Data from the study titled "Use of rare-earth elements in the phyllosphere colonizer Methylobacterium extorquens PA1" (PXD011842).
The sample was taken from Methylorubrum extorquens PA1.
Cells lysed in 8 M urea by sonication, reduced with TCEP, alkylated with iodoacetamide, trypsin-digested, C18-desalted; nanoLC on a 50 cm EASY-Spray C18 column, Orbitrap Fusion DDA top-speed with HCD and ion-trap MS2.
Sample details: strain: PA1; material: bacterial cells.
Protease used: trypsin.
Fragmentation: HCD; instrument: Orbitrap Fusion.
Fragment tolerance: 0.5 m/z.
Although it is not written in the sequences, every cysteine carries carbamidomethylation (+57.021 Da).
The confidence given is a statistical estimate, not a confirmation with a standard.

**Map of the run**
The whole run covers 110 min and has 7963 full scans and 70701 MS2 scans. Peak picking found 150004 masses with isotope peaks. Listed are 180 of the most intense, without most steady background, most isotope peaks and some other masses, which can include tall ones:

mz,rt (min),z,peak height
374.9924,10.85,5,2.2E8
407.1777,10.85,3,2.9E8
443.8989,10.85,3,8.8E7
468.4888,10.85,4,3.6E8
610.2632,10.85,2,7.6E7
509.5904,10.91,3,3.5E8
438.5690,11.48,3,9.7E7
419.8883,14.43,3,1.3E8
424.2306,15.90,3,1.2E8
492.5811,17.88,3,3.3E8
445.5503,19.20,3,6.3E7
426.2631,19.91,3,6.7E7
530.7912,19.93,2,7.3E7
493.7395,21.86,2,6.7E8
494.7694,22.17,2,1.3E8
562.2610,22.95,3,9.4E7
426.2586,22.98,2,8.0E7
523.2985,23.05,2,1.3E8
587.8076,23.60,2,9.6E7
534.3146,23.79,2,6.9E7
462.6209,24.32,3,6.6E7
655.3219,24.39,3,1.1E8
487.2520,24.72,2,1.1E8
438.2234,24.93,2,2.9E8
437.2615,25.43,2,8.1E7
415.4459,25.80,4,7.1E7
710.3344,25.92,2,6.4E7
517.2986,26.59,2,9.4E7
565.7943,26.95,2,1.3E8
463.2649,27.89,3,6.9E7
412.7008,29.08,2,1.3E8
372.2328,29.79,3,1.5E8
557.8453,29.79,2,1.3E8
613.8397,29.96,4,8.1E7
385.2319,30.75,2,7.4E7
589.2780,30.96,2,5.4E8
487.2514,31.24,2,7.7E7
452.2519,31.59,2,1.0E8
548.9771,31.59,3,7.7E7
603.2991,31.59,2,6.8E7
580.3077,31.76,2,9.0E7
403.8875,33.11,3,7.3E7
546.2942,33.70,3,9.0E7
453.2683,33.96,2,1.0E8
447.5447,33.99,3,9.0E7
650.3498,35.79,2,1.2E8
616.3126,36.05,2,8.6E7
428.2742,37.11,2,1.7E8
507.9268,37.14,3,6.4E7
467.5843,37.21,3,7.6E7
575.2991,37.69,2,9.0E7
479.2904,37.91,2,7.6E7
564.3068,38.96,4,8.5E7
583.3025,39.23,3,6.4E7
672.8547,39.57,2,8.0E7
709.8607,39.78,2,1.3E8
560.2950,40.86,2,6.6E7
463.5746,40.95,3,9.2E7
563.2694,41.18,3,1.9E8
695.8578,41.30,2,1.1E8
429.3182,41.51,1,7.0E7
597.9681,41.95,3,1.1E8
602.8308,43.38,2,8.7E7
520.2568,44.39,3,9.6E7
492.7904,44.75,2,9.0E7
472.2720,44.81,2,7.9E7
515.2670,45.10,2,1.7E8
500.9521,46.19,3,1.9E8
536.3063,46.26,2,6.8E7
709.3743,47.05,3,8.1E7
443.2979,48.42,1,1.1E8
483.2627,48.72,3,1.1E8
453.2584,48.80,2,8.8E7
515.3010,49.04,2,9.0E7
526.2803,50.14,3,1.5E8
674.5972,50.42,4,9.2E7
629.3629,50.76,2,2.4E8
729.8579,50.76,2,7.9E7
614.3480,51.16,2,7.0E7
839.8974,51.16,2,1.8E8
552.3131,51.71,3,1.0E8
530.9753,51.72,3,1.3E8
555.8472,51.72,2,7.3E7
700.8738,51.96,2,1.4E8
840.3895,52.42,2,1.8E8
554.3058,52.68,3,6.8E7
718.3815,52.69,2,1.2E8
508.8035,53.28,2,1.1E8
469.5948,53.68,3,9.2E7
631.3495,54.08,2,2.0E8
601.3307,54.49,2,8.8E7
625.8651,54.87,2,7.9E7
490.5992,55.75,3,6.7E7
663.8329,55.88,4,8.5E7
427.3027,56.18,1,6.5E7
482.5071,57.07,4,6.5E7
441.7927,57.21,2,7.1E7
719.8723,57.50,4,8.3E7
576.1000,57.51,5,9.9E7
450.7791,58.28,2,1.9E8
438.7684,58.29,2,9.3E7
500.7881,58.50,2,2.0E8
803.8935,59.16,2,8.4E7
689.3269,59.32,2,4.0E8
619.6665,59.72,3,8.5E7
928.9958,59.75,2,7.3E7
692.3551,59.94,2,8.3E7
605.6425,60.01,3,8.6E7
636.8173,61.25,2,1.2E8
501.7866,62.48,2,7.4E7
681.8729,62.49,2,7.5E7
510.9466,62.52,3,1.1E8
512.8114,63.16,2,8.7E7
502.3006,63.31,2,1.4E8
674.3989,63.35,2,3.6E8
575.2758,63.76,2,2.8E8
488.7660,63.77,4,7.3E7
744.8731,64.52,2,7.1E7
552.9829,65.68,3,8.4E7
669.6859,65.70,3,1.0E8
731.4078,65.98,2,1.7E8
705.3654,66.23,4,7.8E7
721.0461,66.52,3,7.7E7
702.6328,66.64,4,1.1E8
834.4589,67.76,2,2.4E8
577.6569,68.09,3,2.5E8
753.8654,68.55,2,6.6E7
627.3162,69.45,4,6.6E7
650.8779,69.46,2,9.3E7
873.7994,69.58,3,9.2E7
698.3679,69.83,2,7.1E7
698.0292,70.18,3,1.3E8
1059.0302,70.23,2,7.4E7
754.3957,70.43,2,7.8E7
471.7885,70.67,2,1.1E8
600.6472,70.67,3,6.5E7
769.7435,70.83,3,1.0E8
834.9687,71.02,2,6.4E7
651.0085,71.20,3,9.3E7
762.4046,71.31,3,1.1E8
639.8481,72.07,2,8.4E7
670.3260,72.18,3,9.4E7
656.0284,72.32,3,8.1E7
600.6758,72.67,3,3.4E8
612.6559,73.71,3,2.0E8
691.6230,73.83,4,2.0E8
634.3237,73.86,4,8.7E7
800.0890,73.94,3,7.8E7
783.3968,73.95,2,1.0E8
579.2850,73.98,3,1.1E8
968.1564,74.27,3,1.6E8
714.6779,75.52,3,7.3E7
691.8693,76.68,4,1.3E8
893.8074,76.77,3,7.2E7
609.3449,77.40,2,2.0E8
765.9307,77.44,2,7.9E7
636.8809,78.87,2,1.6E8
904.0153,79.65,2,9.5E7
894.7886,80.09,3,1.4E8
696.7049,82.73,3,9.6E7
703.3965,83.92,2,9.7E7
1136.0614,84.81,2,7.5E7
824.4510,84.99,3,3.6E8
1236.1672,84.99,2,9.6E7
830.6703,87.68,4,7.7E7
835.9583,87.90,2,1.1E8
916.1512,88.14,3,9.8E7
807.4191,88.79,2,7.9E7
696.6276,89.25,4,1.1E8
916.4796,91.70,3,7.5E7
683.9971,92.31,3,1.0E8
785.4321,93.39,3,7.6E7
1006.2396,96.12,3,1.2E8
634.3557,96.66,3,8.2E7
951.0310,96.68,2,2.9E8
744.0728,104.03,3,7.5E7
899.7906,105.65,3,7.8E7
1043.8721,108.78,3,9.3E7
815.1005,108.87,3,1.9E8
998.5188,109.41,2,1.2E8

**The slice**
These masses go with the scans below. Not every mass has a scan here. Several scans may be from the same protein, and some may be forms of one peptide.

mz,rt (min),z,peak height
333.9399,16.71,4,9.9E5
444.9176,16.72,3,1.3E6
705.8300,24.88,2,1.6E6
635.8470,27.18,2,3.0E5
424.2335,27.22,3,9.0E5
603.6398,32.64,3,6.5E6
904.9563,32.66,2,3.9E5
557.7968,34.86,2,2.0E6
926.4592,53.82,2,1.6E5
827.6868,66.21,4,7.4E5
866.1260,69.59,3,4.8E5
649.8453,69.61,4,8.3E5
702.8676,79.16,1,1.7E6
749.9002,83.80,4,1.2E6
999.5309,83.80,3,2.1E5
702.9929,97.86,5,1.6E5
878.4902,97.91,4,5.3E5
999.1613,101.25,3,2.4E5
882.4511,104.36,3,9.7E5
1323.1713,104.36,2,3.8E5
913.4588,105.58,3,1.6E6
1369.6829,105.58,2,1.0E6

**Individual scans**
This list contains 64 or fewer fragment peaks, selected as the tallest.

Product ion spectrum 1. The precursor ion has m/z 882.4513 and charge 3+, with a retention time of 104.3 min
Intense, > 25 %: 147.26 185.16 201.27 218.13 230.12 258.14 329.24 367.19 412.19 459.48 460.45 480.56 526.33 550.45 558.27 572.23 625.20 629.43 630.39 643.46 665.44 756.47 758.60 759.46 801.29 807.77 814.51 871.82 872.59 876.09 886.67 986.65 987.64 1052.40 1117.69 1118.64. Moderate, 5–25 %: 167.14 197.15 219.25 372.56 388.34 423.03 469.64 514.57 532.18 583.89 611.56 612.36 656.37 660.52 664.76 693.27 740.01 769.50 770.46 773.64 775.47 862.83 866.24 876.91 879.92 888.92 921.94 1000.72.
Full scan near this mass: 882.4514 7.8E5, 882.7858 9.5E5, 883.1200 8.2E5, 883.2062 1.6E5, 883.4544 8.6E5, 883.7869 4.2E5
ID: AIICESIVNPCATVMDIEGIAAVAK (99%)
Peak labels:
1117.69  y11
629.43  y7
886.67  b8
758.60  y8
1118.64  y11 isotope
986.65  y10
218.13  y2
871.82  y9
185.16  b2
630.39  y7 isotope
459.48  y5
987.64  y10 isotope
147.26  y1
572.23  y6
1000.72  b9
388.34  y4
167.14  b2-H2O
664.76  b12^2+
611.56  y7-H2O
769.50  b7-H2O

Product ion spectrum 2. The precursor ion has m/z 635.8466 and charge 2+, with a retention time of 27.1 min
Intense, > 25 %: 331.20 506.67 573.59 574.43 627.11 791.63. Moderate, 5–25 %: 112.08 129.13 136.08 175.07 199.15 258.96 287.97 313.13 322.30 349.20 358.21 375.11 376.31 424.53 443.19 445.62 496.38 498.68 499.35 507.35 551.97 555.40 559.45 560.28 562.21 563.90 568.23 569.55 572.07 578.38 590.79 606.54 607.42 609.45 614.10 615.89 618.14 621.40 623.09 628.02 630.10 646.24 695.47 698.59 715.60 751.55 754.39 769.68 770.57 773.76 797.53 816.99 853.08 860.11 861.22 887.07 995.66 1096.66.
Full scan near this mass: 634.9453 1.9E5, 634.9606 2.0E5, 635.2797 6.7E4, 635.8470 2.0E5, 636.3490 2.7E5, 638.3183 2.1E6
ID: GSNPTVAALERR (99%)
Peak labels:
573.59  y4
627.11  p-H2O^2+
574.43  y4 isotope
506.67  y9^2+
331.20  y2
175.07  y1
563.90  y10^2+
313.13  y2-H2O
797.53  y7-NH3
715.60  y6
1096.66  b11
358.21  y6^2+
443.19  y3-NH3
258.96  b3

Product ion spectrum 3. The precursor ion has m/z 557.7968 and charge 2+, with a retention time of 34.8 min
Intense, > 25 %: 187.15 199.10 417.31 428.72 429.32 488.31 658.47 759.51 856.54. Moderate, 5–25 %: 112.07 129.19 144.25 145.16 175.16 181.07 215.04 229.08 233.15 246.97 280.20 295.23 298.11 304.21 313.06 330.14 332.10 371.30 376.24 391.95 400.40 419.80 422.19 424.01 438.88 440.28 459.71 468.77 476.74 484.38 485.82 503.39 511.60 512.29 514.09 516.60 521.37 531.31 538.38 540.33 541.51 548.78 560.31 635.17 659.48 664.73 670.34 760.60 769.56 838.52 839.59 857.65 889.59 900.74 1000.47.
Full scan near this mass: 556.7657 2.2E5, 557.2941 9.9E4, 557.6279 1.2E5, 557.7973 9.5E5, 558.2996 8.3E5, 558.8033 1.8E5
Against scan 2, this peptide measures about 156.10 Da lighter. The peaks in common include that scan's y1. Shifted by that mass, divided by the ion's charge: that scan's y4 to 417.31 (y3 here), y6^2+ to 280.20 (y5^2+ here), y9^2+ to 428.72 (y8^2+ here), y10^2+ to 485.82 (y9^2+ here).
ID: GSNPTVAALER (99%)
Peak labels:
856.54  y8
428.72  y8^2+
658.47  y6
759.51  y7
488.31  y4
417.31  y3
304.21  y2
175.16  y1
280.20  y5^2+
857.65  y8 isotope
548.78  p-H2O^2+
440.28  b5-NH3
659.48  y6 isotope
485.82  y9^2+
538.38  b6-H2O
760.60  y7 isotope
145.16  b2
838.52  y8-H2O
670.34  a8

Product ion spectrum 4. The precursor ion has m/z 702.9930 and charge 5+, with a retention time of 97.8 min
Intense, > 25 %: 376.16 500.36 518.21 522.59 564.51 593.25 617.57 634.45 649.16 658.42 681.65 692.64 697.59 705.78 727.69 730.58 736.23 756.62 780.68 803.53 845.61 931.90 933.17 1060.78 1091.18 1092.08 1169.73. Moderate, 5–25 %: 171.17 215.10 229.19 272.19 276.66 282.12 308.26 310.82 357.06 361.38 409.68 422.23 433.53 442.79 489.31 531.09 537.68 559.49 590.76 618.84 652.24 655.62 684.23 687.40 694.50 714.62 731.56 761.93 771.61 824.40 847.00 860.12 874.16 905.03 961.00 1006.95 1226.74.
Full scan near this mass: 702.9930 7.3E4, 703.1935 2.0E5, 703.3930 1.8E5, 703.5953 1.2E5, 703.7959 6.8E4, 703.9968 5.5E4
ID: HGLPLVIDNTLASPALIRPIEYGADIIVHSTSK (99%)
Peak labels:
727.69  y20^3+
617.57  b6
564.51  y11^2+
518.21  b5
1169.73  y22^2+
658.42  y6
756.62  y21^3+
730.58  b7
500.36  b5-H2O or y9^2+
845.61  b8
1060.78  b10
531.09  b10^2+
771.61  y7
308.26  b3
1006.95  y18^2+
559.49  y5
422.23  y4

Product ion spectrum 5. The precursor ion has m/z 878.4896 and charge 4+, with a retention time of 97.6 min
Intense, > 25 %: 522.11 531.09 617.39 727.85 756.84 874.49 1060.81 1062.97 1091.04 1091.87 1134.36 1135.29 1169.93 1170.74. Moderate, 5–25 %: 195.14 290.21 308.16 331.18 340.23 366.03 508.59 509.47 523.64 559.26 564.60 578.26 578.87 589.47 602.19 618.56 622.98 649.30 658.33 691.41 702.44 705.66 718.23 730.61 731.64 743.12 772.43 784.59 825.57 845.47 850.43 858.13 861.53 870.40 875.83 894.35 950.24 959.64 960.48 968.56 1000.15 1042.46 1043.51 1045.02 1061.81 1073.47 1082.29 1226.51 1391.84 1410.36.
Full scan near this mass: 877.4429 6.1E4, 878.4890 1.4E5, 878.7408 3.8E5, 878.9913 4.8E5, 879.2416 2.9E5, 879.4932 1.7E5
Same neutral mass as scan 4, in a different charge state and at about the same time. Recurring here: scan 4's b7, b8, b10^2+, y5, y6, y11^2+, y21^3+ and y22^2+.
ID: HGLPLVIDNTLASPALIRPIEYGADIIVHSTSK (90%)
Peak labels:
1091.04  y20^2+
1134.36  y21^2+
1169.93  y22^2+
531.09  b10^2+
756.84  y21^3+
617.39  b6
564.60  y11^2+
1042.46  y19^2+ or b10-H2O
559.26  y5
730.61  b7
658.33  y6
290.21  b3-H2O
366.03  b7^2+
622.98  b12^2+
950.24  y17^2+
702.44  a7
195.14  b2
308.16  b3
845.47  b8
959.64  b9

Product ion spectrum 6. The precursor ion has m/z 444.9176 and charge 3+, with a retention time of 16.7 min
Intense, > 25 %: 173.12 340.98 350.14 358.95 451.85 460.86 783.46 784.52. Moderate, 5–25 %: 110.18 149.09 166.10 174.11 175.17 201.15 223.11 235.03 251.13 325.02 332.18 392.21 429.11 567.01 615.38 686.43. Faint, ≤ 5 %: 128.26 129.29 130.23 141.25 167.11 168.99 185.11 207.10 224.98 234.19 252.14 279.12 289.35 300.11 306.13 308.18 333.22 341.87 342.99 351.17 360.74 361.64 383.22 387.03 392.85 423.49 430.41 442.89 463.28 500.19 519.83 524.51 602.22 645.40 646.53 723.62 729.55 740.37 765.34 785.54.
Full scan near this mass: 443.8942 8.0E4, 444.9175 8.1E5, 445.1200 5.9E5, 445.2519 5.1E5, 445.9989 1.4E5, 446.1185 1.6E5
ID: SLVIHPATTTHR (99%)
Peak labels:
173.12  a2
783.46  y7
784.52  y7 isotope
451.85  b9-H2O^2+ or y8-H2O^2+
460.86  y8^2+ or b9^2+
201.15  b2
392.21  y7^2+
110.18  imm(H)
567.01  y10^2+
615.38  y5
686.43  y6
175.17  y1

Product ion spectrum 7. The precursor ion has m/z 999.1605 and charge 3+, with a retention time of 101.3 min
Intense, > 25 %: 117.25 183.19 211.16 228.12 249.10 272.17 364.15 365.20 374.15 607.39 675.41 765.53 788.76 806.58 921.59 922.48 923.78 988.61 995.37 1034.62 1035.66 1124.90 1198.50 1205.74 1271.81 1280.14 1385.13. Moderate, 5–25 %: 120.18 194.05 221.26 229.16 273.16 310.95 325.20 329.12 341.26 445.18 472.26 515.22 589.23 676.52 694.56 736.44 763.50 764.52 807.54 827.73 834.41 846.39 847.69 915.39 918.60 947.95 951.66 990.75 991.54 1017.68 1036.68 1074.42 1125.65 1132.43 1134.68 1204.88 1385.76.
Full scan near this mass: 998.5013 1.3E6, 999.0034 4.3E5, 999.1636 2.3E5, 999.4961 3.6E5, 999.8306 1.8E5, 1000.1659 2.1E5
ID: VQPIYFTNGFVFDSTEQAADIFAMRK (90%)
Peak labels:
228.12  b2
923.78  b16^2+ or y24^3+
1124.90  y20^2+
1198.50  y21^2+
1385.13  y24^2+
988.61  y17^2+
765.53  y6
1385.76  a12
325.20  b3
915.39  y16^2+
1074.42  y19^2+
951.66  y8
120.18  imm(F)

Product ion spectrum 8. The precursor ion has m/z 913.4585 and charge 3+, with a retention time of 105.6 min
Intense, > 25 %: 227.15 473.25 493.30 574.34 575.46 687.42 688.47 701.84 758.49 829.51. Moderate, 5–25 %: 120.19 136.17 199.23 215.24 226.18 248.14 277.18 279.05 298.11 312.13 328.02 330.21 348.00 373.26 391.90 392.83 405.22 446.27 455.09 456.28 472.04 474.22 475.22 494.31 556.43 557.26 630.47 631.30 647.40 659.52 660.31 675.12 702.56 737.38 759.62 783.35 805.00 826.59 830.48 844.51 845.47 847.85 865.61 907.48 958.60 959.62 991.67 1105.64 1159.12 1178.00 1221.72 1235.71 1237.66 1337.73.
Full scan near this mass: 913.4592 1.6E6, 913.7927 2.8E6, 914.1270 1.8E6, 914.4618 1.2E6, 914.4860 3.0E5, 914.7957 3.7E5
ID: YDLTPQFAADLTPEAFEAAITPQTK (99%)
Peak labels:
473.25  y4
574.34  y5
575.46  y5 isotope
829.51  y8
687.42  y6
493.30  b4
701.84  y13^2+
758.49  y7
279.05  b2
474.22  y4 isotope
759.62  y7 isotope
120.19  imm(F)
456.28  y4-NH3
907.48  p-H2O^3+
830.48  y8 isotope
1105.64  y10
136.17  imm(Y)
494.31  b4 isotope
958.60  y9
1235.71  b11
248.14  y2

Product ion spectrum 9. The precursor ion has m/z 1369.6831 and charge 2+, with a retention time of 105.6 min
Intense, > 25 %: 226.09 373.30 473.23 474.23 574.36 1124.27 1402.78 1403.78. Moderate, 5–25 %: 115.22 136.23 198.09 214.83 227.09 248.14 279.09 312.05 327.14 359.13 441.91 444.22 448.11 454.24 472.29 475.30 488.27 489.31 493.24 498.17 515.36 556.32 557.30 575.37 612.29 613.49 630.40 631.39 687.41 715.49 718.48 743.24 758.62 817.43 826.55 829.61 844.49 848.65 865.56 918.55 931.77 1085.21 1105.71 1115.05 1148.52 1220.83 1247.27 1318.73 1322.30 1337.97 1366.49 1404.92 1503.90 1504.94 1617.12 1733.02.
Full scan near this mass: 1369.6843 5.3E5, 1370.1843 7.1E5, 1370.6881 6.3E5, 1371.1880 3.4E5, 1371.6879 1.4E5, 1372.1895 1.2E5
Same neutral mass as scan 8, at another charge and at about the same time. Shared peaks include that scan's b4, y2, y4, y5, y6, y7, y8 and y10.
ID: YDLTPQFAADLTPEAFEAAITPQTK (99%)
Peak labels:
473.23  y4
574.36  y5
1402.78  y13
1403.78  y13 isotope
474.23  y4 isotope
575.37  y5 isotope
1504.94  y14 isotope
1105.71  y10
1503.90  y14
918.55  b8-H2O
687.41  y6
248.14  y2
279.09  b2
359.13  y3-NH3
556.32  y5-H2O
865.56  b7
848.65  b7-NH3
493.24  b4
829.61  y8
718.48  b6
1318.73  b12-H2O
758.62  y7

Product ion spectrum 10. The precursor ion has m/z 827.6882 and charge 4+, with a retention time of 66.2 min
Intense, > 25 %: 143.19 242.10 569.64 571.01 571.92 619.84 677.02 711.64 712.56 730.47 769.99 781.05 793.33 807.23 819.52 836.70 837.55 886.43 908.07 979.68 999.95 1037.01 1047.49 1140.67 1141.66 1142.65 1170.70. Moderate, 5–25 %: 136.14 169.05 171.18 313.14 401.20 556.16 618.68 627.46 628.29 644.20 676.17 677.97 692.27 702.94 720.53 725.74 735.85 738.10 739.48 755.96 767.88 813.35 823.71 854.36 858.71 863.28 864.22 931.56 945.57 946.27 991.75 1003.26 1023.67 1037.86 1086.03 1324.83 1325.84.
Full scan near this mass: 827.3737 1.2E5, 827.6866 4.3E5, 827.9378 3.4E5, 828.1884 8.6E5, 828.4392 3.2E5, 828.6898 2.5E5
ID: AVAAYLKDHPAVDWVSYPALPGQKGEALANR (99%)
Peak labels:
711.64  y14^2+
836.70  y16^2+
1140.67  y11
886.43  y17^2+
571.01  y11^2+
143.19  a2
1141.66  y11 isotope
242.10  b3
1037.01  y19^2+
569.64  b11^2+
730.47  y7
793.33  y15^2+
755.96  b21^3+
946.27  b27^3+
171.18  b2
1086.03  y20^2+
136.14  imm(Y)
858.71  y8 or y24-H2O^3+
313.14  b4
627.46  y12^2+
1325.84  y13 isotope
1324.83  y13

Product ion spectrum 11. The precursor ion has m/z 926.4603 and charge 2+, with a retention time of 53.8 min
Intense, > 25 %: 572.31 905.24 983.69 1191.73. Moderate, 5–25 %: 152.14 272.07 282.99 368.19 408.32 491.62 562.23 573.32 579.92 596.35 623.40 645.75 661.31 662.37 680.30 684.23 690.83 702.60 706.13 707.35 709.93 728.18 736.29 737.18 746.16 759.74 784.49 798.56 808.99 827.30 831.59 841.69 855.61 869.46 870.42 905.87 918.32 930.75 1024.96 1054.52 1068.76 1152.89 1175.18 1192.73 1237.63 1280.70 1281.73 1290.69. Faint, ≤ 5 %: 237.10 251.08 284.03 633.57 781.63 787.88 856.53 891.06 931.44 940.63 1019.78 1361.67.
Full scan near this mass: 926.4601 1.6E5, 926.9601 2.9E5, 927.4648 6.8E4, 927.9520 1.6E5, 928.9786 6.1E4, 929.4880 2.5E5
ID: [Carbamyl]-FATQAVHAGAAPDPATGAR (65%)
Peak labels:
572.31  y6
1191.73  y13
983.69  y11
562.23  b5
1054.52  y12
1280.70  b13
869.46  b8
798.56  b7
1192.73  y13 isotope
918.32  p-NH3^2+
573.32  y6 isotope
831.59  y18^2+
661.31  b6
784.49  y8
855.61  y9
596.35  y13^2+
1290.69  y14
645.75  y14^2+
1281.73  b13 isotope
1068.76  b11
662.37  b6 isotope
870.42  b8 isotope
633.57  a6
856.53  y9 isotope
1361.67  y15

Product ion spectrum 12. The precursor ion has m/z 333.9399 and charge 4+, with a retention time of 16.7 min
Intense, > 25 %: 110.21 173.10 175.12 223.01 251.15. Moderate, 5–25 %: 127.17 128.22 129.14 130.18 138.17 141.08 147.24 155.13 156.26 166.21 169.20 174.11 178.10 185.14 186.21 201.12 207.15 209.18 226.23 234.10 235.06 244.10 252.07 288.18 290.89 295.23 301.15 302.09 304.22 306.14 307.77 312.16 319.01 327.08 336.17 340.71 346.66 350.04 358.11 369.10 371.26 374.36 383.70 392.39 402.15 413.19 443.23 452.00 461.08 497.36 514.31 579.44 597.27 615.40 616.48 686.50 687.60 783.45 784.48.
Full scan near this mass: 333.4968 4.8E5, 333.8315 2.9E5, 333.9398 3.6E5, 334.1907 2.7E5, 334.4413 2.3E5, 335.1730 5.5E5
The same neutral mass as scan 6, in a different charge state and at about the same time. Shared peaks include scan 6's b2, y1, y5, y6, y7 and y7^2+.
ID: SLVIHPATTTHR (99%)
Peak labels:
173.10  a2
110.21  imm(H)
175.12  y1
783.45  y7
615.40  y5
686.50  y6
413.19  y3
312.16  y2
616.48  y5 isotope
514.31  y4
392.39  y7^2+
201.12  b2
295.23  y2-NH3
597.27  y5-H2O
687.60  y6 isotope

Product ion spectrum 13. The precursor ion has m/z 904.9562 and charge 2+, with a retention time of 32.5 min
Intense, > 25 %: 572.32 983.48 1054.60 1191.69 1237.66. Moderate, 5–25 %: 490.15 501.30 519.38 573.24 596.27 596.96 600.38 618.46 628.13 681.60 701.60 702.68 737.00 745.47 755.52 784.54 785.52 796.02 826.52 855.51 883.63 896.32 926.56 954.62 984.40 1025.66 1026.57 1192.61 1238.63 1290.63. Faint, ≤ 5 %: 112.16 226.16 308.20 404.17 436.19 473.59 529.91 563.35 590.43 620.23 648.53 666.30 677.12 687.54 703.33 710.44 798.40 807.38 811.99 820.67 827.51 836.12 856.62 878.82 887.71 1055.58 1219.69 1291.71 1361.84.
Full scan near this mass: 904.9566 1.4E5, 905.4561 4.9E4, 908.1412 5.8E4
ID: FATQAVHAGAAPDPATGAR (99%)
Peak labels:
572.32  y6
983.48  y11
1191.69  y13
1237.66  b13
1054.60  y12
1025.66  b11
755.52  b7
784.54  y8
573.24  y6 isotope
826.52  b8
926.56  y10
954.62  b10
855.51  y9
896.32  p-H2O^2+
596.27  y13^2+
1290.63  y14
984.40  y11 isotope
519.38  b5
1192.61  y13 isotope
501.30  b5-H2O
796.02  y17^2+
681.60  y15^2+
600.38  b6-H2O
618.46  b6
1238.63  b13 isotope
785.52  y8 isotope
883.63  b9
1026.57  b11 isotope
1361.84  y15
1291.71  y14 isotope
590.43  a6
827.51  b8 isotope
856.62  y9 isotope
687.54  y7
404.17  y4
1219.69  b13-H2O
1055.58  y12 isotope

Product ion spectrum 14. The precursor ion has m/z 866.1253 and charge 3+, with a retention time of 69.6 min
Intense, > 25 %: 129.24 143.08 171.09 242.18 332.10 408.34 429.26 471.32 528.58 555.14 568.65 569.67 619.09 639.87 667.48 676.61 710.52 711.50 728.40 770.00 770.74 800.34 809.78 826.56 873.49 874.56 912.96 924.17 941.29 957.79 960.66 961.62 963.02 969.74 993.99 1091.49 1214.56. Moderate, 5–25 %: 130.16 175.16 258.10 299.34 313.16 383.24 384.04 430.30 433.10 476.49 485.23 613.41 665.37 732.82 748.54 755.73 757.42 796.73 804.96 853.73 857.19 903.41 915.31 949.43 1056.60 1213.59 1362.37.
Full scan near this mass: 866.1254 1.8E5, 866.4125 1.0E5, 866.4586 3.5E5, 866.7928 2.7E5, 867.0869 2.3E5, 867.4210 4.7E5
Compared with scan 10, the neutral mass is about 711.37 Da lighter. The peaks in common include scan 10's b2, b3 and b4. Moved by the same mass: that scan's y11 to 429.26 (y4 here), y13 to 613.41 (y6 here).
ID: AVAAYLKDHPAVDWVSYPALPGQK (99%)
Peak labels:
429.26  y4
676.61  b13^2+
710.52  y7
171.09  b2
960.66  y9
242.18  b3
143.08  a2
619.09  b12^2+
873.49  y8
667.48  b13-H2O^2+
961.62  y9 isotope
969.74  b9
809.78  y22^3+ or b15-H2O^2+
332.10  y3
1213.59  y22^2+
853.73  b16-H2O^2+
485.23  b9^2+
258.10  y2-NH3
313.16  b4
613.41  y6
430.30  y4 isotope
476.49  b5 or b9-H2O^2+

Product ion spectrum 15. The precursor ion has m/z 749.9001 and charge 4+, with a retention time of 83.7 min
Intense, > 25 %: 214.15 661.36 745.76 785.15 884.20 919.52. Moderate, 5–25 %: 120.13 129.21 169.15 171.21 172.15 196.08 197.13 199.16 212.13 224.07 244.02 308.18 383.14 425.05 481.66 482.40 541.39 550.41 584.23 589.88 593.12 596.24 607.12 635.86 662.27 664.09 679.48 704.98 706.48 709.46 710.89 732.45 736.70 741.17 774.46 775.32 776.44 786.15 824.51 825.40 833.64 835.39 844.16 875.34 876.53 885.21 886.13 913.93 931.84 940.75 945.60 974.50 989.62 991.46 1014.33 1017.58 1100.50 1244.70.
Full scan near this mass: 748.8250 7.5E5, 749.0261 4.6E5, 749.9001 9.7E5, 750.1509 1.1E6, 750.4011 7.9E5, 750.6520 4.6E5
ID: QITGVDLDKFLPTPNINLDKIPECQK (99%)
Peak labels:
884.20  y15^2+
785.15  y13^2+
745.76  p-H2O^4+
919.52  y24^3+
661.36  y5
214.15  a2
662.27  y5 isotope
129.21  y1-H2O or y2-H2O^2+
940.75  y16^2+
589.88  y15^3+
833.64  y21^3+
120.13  imm(F)
824.51  b8-H2O
774.46  y6
596.24  b6-H2O
1014.33  y17^2+
1017.58  y8
1100.50  b10-NH3
679.48  y11^2+
383.14  b4-NH3
1244.70  y10
709.46  b7-H2O
482.40  b5-NH3
775.32  y6 isotope
224.07  b2-H2O
835.39  y14^2+

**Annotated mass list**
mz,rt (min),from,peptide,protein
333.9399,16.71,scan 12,SLVIHPATTTHR,Aminotransferase class I/II-fold pyridoxal phosphate-dependent enzyme (A0AAX3W9V1)
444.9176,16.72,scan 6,SLVIHPATTTHR,Aminotransferase class I/II-fold pyridoxal phosphate-dependent enzyme (A0AAX3W9V1)
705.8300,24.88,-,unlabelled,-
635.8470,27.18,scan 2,GSNPTVAALERR,Aminotransferase class I/II-fold pyridoxal phosphate-dependent enzyme (A0AAX3W9V1)
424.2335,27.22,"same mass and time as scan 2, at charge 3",GSNPTVAALERR,Aminotransferase class I/II-fold pyridoxal phosphate-dependent enzyme (A0AAX3W9V1)
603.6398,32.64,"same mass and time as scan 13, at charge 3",FATQAVHAGAAPDPATGAR,Aminotransferase class I/II-fold pyridoxal phosphate-dependent enzyme (A0AAX3W9V1)
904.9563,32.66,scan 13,FATQAVHAGAAPDPATGAR,Aminotransferase class I/II-fold pyridoxal phosphate-dependent enzyme (A0AAX3W9V1)
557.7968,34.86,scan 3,GSNPTVAALER,Aminotransferase class I/II-fold pyridoxal phosphate-dependent enzyme (A0AAX3W9V1)
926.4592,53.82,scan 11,[Carbamyl]-FATQAVHAGAAPDPATGAR (uncertain),"Aminotransferase class I/II-fold pyridoxal phosphate-dependent enzyme (A0AAX3W9V1), if the peptide is right"
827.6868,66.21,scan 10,AVAAYLKDHPAVDWVSYPALPGQKGEALANR,Aminotransferase class I/II-fold pyridoxal phosphate-dependent enzyme (A0AAX3W9V1)
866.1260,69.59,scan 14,AVAAYLKDHPAVDWVSYPALPGQK,Aminotransferase class I/II-fold pyridoxal phosphate-dependent enzyme (A0AAX3W9V1)
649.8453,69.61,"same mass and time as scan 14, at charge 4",AVAAYLKDHPAVDWVSYPALPGQK,Aminotransferase class I/II-fold pyridoxal phosphate-dependent enzyme (A0AAX3W9V1)
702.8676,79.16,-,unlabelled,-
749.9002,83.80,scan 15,QITGVDLDKFLPTPNINLDKIPECQK,cat
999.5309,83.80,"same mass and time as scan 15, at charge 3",QITGVDLDKFLPTPNINLDKIPECQK,cat
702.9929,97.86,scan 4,HGLPLVIDNTLASPALIRPIEYGADIIVHSTSK,Aminotransferase class I/II-fold pyridoxal phosphate-dependent enzyme (A0AAX3W9V1)
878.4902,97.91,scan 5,HGLPLVIDNTLASPALIRPIEYGADIIVHSTSK,Aminotransferase class I/II-fold pyridoxal phosphate-dependent enzyme (A0AAX3W9V1)
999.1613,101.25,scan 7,VQPIYFTNGFVFDSTEQAADIFAMRK,Aminotransferase class I/II-fold pyridoxal phosphate-dependent enzyme (A0AAX3W9V1)
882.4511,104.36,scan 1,AIICESIVNPCATVMDIEGIAAVAK,Aminotransferase class I/II-fold pyridoxal phosphate-dependent enzyme (A0AAX3W9V1)
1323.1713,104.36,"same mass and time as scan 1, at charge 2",AIICESIVNPCATVMDIEGIAAVAK,Aminotransferase class I/II-fold pyridoxal phosphate-dependent enzyme (A0AAX3W9V1)
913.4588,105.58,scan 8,YDLTPQFAADLTPEAFEAAITPQTK,Aminotransferase class I/II-fold pyridoxal phosphate-dependent enzyme (A0AAX3W9V1)
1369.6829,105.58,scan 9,YDLTPQFAADLTPEAFEAAITPQTK,Aminotransferase class I/II-fold pyridoxal phosphate-dependent enzyme (A0AAX3W9V1)

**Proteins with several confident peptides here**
- Scans 1, 2, 3, 4, 5, 6, 7, 8, 9, 10, 12, 13 and 14: 10 peptides of Aminotransferase class I/II-fold pyridoxal phosphate-dependent enzyme (KEC54_17430, A0AAX3W9V1, Methylorubrum extorquens). These scans cover residues 10-54, 62-73, 128-177, 179-211, 307-337 and 379-390 of its 435 residues. Scan 11 may belong here too.